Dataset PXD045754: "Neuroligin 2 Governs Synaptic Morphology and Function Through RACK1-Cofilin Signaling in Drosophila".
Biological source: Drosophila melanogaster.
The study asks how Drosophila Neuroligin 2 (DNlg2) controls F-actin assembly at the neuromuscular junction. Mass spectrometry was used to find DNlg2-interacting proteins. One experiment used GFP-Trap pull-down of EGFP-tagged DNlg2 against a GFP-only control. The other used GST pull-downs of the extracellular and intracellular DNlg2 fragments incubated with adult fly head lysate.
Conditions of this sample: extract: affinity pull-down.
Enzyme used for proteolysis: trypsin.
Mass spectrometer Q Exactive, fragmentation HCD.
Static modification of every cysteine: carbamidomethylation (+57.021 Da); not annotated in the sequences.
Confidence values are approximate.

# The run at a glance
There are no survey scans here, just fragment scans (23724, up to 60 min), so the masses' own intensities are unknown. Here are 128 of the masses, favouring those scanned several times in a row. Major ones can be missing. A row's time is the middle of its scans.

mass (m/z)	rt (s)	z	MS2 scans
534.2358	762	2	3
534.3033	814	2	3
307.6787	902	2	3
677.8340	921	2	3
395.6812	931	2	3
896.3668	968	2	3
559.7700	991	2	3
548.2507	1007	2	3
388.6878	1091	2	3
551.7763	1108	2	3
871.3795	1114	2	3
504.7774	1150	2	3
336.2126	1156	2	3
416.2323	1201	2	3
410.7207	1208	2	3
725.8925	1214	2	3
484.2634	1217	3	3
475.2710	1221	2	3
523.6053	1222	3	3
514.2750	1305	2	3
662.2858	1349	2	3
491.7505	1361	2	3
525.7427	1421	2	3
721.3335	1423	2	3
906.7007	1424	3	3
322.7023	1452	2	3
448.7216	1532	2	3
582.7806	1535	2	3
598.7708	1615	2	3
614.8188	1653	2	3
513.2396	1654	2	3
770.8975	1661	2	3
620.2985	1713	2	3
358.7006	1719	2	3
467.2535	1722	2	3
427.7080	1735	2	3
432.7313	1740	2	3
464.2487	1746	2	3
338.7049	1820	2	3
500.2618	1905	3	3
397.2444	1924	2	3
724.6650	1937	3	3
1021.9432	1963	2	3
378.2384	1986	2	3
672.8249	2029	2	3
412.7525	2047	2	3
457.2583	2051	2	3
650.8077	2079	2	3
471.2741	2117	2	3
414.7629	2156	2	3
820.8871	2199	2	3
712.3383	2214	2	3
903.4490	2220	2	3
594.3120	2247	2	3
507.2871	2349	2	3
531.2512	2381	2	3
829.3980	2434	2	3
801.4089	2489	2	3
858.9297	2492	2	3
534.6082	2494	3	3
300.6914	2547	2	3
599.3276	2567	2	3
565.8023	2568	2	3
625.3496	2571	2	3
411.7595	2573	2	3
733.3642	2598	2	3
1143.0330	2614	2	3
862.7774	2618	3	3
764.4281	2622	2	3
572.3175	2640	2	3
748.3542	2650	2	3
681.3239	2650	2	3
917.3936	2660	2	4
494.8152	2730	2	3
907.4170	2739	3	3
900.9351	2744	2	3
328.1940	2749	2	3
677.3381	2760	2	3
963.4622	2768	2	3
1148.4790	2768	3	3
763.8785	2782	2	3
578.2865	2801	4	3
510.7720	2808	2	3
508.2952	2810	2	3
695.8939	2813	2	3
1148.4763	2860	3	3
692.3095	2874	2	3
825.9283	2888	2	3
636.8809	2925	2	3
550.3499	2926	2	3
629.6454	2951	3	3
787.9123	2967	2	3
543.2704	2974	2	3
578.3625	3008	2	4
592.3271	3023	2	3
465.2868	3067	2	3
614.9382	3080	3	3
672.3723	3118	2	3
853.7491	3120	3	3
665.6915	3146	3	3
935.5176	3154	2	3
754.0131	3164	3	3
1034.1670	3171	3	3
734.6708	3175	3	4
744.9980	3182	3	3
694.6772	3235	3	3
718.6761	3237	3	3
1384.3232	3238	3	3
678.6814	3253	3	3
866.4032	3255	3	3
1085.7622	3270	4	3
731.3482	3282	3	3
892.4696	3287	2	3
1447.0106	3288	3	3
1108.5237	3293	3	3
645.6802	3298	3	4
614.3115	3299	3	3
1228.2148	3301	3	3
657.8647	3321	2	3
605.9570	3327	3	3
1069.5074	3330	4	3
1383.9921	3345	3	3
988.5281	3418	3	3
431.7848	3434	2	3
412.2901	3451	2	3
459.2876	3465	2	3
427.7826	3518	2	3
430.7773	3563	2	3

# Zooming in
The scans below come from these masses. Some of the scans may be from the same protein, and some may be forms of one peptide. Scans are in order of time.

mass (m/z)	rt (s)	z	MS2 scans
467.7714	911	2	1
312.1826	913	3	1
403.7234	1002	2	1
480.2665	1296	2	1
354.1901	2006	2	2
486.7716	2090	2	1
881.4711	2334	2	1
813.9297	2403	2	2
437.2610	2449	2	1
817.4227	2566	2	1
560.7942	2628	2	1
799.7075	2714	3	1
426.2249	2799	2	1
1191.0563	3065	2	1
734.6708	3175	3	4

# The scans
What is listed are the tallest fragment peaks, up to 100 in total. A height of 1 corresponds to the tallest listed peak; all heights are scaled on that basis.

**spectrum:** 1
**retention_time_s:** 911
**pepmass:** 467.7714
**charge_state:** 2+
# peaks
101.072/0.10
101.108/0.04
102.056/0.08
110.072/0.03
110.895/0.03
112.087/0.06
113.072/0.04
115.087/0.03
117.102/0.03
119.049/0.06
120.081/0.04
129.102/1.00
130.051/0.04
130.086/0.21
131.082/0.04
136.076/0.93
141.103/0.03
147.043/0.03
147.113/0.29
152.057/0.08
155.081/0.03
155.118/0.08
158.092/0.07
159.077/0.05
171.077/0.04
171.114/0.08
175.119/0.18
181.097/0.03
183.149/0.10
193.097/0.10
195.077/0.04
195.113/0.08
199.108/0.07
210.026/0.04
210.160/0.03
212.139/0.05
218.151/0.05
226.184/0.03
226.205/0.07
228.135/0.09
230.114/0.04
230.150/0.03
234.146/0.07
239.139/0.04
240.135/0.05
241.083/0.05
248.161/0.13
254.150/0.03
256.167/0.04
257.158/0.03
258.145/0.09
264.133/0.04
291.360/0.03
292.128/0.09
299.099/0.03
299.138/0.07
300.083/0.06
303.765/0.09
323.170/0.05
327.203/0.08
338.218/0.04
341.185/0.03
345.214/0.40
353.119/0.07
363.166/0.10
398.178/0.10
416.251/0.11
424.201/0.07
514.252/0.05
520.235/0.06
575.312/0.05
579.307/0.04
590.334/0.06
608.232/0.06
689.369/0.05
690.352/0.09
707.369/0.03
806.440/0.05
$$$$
Top hit: KVQYAPTK
Confidence: 99%
Ions assigned:
101.072	Imm-Q
101.108	a1
129.102	y1-H2O
130.086	y1-NH3
136.076	Imm-Y
147.113	y1
210.160	b2-H2O
230.150	y2-H2O
248.161	y2
327.203	y3-H2O
338.218	b3-H2O
345.214	y3
363.166	internal-QYA
416.251	y4
579.307	y5
590.334	b5
689.369	y6-H2O
690.352	y6-NH3
707.369	y6
806.440	y7

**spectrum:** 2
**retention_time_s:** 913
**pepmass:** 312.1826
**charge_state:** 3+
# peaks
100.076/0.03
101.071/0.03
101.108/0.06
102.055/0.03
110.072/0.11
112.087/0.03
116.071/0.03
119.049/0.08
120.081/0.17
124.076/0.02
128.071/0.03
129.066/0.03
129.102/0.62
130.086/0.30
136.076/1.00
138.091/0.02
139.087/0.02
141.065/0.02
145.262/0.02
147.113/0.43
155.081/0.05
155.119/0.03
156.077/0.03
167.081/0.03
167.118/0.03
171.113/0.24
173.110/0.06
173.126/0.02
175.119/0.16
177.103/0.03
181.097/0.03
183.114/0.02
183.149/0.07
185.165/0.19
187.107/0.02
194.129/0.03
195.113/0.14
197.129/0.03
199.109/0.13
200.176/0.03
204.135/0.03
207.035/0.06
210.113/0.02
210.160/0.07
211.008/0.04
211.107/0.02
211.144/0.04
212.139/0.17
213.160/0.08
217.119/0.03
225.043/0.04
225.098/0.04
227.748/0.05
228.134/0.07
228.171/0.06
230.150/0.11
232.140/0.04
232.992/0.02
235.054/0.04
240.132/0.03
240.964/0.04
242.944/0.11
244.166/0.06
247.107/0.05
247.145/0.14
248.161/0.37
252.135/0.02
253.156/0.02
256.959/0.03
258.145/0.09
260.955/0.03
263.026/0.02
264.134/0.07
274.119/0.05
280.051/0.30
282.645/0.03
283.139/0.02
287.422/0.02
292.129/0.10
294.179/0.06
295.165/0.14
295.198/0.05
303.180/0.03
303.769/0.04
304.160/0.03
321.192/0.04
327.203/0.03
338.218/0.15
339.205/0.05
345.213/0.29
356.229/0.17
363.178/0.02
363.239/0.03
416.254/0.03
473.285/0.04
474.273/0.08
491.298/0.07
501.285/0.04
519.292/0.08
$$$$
The same neutral mass as scan 1, in a different charge state and at about the same time. Shared peaks include that scan's y1, y2, y3 and y4.
Top hit: KVQYAPTK
Confidence: 99%
Ions assigned:
101.071	Imm-Q
101.108	a1
116.071	y2-NH3 2+
129.102	y1-H2O
130.086	y1-NH3
136.076	Imm-Y
147.113	y1
173.110	y3 2+
200.176	a2
210.160	b2-H2O
211.144	b2-NH3
228.171	b2
230.150	y2-H2O
248.161	y2
327.203	y3-H2O
338.218	b3-H2O
339.205	b3-NH3
345.213	y3
356.229	b3
416.254	y4
491.298	a4
501.285	b4-H2O
519.292	b4

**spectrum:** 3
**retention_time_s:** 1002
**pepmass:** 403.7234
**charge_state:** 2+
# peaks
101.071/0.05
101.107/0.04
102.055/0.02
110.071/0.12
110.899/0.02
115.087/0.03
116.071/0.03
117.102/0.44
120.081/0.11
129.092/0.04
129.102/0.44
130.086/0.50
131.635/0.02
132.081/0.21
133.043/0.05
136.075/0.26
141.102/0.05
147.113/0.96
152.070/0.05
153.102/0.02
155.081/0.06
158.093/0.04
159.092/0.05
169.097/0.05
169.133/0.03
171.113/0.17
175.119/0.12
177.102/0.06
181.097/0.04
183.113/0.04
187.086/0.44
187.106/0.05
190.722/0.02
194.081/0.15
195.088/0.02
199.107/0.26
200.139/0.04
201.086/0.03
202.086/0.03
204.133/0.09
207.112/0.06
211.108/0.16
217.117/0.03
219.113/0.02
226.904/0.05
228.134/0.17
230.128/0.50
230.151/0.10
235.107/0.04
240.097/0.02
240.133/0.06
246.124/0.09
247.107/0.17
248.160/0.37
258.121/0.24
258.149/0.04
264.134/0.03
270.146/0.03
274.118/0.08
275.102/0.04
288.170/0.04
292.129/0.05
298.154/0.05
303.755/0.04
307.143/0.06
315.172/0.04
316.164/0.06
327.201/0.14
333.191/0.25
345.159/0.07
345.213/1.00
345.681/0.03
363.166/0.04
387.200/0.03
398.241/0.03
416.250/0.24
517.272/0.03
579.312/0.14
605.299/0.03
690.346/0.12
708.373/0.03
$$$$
Compared with scan 2, this peptide measures about 128.09 Da lighter. Recurring here: scan 2's y1, y2, y3 and y4. Moved by the same mass: that scan's b3 to 228.134 (b2 here).
Top hit: VQYAPTK
Confidence: 99%
Ions assigned:
101.071	Imm-Q
101.107	Imm-K
129.102	y1-H2O
130.086	y1-NH3
136.075	Imm-Y
141.102	internal-AP-CO
147.113	y1
169.097	internal-AP
171.113	internal-PT-CO
181.097	internal-PT-H2O
199.107	internal-PT
200.139	a2
207.112	internal-YA-CO
211.108	b2-NH3
228.134	b2
230.151	y2-H2O
235.107	internal-YA
248.160	y2
264.134	internal-QY-CO
270.146	internal-APT
292.129	internal-QY
327.201	y3-H2O
345.213	y3
363.166	internal-QYA
398.241	y4-H2O
416.250	y4
579.312	y5
690.346	y6-NH3

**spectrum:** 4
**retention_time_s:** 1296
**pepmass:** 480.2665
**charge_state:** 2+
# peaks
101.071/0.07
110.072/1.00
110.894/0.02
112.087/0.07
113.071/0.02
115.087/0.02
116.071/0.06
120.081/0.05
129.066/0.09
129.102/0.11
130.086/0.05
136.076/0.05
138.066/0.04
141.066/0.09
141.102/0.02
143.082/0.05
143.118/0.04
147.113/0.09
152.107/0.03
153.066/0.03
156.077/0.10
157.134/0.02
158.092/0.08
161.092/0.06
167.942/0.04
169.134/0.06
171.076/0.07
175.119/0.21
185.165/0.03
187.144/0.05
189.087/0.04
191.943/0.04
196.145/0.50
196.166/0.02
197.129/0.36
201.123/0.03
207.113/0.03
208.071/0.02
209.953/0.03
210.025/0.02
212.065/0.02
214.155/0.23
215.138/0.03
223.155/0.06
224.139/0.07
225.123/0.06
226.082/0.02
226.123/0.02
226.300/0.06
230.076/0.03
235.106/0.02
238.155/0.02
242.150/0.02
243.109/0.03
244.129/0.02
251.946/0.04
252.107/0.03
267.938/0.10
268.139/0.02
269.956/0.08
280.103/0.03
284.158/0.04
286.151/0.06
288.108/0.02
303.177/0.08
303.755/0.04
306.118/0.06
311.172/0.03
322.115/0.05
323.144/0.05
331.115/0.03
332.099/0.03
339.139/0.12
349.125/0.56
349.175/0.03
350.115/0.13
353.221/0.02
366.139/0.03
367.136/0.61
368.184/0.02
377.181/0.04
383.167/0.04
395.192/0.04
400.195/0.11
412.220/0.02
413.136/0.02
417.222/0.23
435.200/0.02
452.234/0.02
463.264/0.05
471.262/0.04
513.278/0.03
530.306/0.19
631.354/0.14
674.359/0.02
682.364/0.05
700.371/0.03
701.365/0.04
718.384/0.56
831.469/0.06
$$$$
Top hit: QLSTLNQR
Confidence: 99%
Ions assigned:
101.071	a1
112.087	Imm-R-NH3
158.092	y1-NH3
175.119	y1
214.155	a2
224.139	b2-H2O
225.123	b2-NH3
242.150	b2
286.151	y2-NH3
303.177	y2
311.172	b3-H2O
400.195	y3-NH3
412.220	b4-H2O
417.222	y3
471.262	precursor-H2O 2+
513.278	y4-NH3
530.306	y4
631.354	y5
700.371	y6-H2O
701.365	y6-NH3
718.384	y6
831.469	y7

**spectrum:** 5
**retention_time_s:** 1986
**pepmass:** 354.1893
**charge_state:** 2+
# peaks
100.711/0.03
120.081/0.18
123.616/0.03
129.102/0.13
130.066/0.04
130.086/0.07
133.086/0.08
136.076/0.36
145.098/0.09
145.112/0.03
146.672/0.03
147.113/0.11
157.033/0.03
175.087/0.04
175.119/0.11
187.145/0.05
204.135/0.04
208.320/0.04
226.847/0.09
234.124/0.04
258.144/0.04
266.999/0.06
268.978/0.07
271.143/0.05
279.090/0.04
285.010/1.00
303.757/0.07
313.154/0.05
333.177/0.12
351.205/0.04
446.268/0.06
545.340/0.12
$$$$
Top hit: none found

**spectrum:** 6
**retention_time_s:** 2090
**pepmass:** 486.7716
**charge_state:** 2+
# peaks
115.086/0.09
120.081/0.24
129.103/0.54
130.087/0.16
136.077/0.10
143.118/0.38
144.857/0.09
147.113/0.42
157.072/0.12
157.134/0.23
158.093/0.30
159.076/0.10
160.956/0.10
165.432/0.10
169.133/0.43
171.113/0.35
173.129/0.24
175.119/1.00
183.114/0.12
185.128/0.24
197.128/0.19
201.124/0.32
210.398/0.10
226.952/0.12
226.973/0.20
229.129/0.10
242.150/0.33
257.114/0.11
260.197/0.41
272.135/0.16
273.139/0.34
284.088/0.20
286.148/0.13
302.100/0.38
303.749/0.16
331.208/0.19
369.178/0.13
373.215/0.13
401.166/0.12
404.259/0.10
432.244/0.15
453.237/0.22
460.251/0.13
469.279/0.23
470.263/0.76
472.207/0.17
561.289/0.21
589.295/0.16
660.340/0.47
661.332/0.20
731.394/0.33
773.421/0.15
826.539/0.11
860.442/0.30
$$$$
Top hit: AGIAVEGDIK
Confidence: 98%
Ions assigned:
129.103	y1-H2O
130.087	y1-NH3
147.113	y1
242.150	b3
260.197	y2
432.244	y4
561.289	y5
731.394	y7
Likely interfering peptide: ISLAEEGVR/2 at m/z 487.27, with y1 175.119, b2 201.124, y3 331.208, y4 460.251, y5 589.295, y7 773.421, y8 860.442

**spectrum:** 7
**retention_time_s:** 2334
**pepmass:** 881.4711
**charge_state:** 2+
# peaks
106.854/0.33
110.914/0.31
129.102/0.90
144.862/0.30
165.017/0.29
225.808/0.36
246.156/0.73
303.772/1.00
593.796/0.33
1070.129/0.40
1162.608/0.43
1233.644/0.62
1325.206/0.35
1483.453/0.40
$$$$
Top hit: KDTALASTTLIASQDAR
Confidence: 60%
Ions assigned:
246.156	y2
1162.608	y11
1233.644	y12

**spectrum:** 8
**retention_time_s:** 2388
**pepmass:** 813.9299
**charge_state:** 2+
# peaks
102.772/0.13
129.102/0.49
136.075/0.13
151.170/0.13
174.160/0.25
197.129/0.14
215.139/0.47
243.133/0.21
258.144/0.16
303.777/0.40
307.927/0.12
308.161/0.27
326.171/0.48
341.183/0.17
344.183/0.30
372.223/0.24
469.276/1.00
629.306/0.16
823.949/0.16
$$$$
Top hit: ELTLVSQQVCPPQK
Confidence: 90%
Ions assigned:
129.102	y1-H2O
215.139	a2
243.133	b2
258.144	y2-NH3
326.171	b3-H2O
344.183	b3
372.223	y3
469.276	y4
629.306	y5

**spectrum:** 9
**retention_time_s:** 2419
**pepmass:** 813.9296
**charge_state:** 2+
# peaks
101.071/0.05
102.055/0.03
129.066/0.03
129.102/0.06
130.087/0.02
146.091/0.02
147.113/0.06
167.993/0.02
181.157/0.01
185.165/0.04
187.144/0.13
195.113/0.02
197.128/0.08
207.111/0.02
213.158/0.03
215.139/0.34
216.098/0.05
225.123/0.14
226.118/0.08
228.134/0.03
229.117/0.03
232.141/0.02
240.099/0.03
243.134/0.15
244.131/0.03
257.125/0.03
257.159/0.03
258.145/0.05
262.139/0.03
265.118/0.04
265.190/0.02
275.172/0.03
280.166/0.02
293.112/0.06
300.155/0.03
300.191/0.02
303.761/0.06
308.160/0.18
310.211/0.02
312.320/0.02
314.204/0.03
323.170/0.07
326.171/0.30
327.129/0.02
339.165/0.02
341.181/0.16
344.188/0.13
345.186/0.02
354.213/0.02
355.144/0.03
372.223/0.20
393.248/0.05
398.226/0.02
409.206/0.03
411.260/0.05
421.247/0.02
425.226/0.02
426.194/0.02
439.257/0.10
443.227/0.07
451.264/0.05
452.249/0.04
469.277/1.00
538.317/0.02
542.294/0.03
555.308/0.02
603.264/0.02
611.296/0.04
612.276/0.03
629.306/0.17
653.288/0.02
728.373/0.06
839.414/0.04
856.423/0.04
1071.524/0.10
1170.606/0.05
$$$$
The same precursor as scan 8. Shared peaks include that scan's b2, y3, y4 and y5.
Top hit: ELTLVSQQVCPPQK
Confidence: 99%
Ions assigned:
101.071	Imm-Q
102.055	a1
129.102	y1-H2O
130.087	y1-NH3
147.113	y1
185.165	internal-LV-CO
195.113	internal-PP
213.158	internal-LV
215.139	a2
216.098	internal-SQ
225.123	b2-H2O
226.118	internal-PQ
228.134	internal-QV
243.134	b2
257.125	internal-QQ
257.159	y2-H2O
258.145	y2-NH3
275.172	y2
300.191	internal-LVS
323.170	internal-PPQ
326.171	b3-H2O
354.213	y3-H2O
355.144	internal-CPP
372.223	y3
439.257	b4-H2O
443.227	internal-VSQQ
451.264	y4-H2O
452.249	y4-NH3
469.277	y4
538.317	b5-H2O
612.276	y5-NH3
629.306	y5
728.373	y6
839.414	y7-NH3
856.423	y7
1071.524	y9
1170.606	y10

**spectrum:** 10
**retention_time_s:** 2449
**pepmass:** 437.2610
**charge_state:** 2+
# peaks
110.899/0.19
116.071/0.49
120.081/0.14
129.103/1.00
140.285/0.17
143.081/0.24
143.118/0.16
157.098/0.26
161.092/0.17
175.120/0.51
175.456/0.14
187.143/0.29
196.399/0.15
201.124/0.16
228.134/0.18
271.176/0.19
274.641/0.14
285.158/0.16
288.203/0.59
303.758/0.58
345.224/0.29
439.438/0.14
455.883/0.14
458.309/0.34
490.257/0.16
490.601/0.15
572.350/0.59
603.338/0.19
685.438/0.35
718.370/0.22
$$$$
Top hit: STINLGIR
Confidence: 99%
Ions assigned:
161.092	a2
175.120	y1
271.176	y2-NH3
285.158	internal-NLG
288.203	y2
345.224	y3
458.309	y4
572.350	y5
685.438	y6

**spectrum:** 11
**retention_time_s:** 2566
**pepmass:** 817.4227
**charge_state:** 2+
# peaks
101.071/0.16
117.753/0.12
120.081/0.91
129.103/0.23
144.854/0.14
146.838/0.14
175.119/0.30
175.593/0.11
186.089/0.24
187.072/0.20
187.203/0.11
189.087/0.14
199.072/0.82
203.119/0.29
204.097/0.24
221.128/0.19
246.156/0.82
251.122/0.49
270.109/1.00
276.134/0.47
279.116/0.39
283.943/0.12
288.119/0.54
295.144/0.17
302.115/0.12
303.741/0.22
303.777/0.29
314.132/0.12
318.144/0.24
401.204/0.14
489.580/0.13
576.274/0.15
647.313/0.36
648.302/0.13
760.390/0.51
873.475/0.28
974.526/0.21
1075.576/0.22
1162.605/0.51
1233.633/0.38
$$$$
Top hit: DTALASTTLIASQDAR
Confidence: 99%
Ions assigned:
101.071	Imm-Q
175.119	y1
187.072	internal-DA
189.087	a2
199.072	b2-H2O
246.156	y2
270.109	b3-H2O
288.119	b3
401.204	b4
576.274	y5
647.313	y6
760.390	y7
873.475	y8
974.526	y9
1075.576	y10
1162.605	y11
1233.633	y12

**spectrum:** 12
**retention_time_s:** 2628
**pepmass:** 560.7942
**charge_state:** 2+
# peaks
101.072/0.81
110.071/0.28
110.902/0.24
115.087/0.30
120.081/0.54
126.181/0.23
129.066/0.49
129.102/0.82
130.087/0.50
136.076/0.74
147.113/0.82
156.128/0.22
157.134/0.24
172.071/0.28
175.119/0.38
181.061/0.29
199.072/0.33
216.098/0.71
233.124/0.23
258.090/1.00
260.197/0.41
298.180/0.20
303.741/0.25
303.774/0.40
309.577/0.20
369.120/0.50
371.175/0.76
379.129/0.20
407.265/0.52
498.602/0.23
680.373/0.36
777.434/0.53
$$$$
Top hit: TNQPCIFLK
Confidence: 99%
Ions assigned:
101.072	Imm-Q
120.081	Imm-F
129.102	y1-H2O
130.087	y1-NH3
147.113	y1
199.072	b2-NH3
216.098	b2
260.197	y2
371.175	internal-PCI
407.265	y3
777.434	y6

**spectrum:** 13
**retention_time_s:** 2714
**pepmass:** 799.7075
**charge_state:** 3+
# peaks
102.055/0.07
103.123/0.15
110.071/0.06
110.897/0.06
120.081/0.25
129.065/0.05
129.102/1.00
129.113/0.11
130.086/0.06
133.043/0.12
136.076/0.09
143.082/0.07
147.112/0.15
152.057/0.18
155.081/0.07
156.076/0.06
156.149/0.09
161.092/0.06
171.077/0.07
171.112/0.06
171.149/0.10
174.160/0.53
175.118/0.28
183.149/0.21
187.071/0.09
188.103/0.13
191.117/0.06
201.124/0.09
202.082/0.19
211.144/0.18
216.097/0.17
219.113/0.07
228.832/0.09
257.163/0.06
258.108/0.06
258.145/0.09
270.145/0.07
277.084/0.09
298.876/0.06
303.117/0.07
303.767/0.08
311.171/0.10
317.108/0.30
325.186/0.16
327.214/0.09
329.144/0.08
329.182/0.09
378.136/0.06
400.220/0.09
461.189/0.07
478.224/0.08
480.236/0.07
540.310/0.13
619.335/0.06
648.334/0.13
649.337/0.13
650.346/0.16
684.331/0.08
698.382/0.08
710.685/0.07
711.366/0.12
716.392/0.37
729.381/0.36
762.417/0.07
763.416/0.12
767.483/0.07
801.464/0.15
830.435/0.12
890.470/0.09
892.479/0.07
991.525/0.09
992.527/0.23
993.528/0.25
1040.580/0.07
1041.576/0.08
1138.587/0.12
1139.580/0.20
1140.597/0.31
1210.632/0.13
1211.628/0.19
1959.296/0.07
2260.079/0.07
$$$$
Top hit: NTIAFM[+15.9949]ETSEGCPLNPGSSLQK
Confidence: 90%
Ions assigned:
102.055	Imm-E
120.081	Imm-F
129.102	y1-H2O
130.086	y1-NH3
133.043	Imm-C(cam)
147.112	y1
188.103	a2
216.097	b2
257.163	y2-H2O
258.145	y2-NH3
311.171	b3-H2O
329.182	b3
400.220	b4
619.335	y6
698.382	y7-H2O
716.392	y7
830.435	y8
1040.580	y10
1041.576	y10 13C

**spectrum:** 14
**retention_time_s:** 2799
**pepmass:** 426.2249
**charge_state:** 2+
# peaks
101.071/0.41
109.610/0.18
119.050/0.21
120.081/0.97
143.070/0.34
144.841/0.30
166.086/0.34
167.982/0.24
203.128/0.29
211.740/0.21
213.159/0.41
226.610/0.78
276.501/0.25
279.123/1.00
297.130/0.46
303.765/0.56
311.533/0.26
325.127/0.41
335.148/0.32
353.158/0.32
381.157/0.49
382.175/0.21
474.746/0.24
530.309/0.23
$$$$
Top hit: unknown

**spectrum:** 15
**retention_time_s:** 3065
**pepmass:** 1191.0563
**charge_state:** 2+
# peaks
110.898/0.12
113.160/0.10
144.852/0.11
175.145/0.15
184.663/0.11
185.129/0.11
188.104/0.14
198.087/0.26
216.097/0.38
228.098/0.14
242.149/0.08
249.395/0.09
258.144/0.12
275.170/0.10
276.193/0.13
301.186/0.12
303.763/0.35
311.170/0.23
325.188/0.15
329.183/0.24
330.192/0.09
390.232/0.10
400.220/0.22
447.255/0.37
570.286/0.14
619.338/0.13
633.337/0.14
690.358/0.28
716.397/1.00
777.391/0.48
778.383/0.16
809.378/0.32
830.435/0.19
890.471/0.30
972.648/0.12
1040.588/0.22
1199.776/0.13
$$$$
Compared with scan 13, this peptide measures about 16.00 Da lighter. The peaks in common include scan 13's b2, b3, b4, y6, y7, y8 and y10.
Top hit: NTIAFMETSEGCPLNPGSSLQK
Confidence: 90%
Ions assigned:
185.129	internal-IA
188.104	a2
198.087	b2-H2O
216.097	b2
242.149	internal-LQ
258.144	y2-NH3
275.170	y2
301.186	a3
311.170	b3-H2O
325.188	internal-PLN
329.183	b3
400.220	b4
570.286	internal-PGSSLQ
619.338	y6
716.397	y7
830.435	y8
1040.588	y10

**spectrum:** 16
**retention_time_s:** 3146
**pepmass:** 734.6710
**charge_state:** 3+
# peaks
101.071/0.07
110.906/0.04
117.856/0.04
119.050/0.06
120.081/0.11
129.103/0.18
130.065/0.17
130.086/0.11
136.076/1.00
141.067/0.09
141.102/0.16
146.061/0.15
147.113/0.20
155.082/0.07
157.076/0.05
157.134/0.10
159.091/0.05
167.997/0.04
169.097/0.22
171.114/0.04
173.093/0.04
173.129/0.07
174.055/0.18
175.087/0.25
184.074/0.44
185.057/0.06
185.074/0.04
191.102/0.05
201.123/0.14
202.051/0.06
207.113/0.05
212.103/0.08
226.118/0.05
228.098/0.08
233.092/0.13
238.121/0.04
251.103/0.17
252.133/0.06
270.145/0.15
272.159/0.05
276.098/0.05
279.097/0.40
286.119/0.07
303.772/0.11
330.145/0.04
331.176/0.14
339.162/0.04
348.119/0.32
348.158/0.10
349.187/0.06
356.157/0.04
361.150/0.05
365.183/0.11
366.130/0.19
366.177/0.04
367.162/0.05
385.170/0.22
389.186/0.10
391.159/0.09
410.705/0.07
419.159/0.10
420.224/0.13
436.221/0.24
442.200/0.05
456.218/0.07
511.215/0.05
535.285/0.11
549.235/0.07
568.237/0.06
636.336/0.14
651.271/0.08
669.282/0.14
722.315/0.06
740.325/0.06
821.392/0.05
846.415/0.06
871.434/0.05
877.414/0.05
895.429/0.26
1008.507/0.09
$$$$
Top hit: none found

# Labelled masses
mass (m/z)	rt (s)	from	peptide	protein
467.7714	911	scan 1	KVQYAPTK	Arr1
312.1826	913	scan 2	KVQYAPTK	Arr1
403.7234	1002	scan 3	VQYAPTK	Arr1
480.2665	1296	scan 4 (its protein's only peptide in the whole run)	QLSTLNQR	Prm (rests on one peptide)
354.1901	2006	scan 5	unknown	-
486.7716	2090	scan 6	AGIAVEGDIK	Arr1
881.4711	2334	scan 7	KDTALASTTLIASQDAR (uncertain)	Arr1, if the peptide is right
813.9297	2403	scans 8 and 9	ELTLVSQQVCPPQK	Arr1
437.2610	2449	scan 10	STINLGIR	Arr1
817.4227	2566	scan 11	DTALASTTLIASQDAR	Arr1
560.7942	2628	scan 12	TNQPCIFLK	nrv1
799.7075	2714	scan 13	NTIAFM[+15.9949]ETSEGCPLNPGSSLQK	Arr1
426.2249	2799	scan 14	unknown	-
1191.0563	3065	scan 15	NTIAFMETSEGCPLNPGSSLQK	Arr1
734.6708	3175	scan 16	unknown	-

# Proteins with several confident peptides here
- Scans 1, 2, 3, 6, 8, 9, 10, 11, 13 and 15: 7 peptides of Phosrestin-2 (Arr1, P15372). These scans cover residues 78-91, 161-176, 250-271, 286-295 and 298-313 of its 364 residues. Scan 7 may belong here too.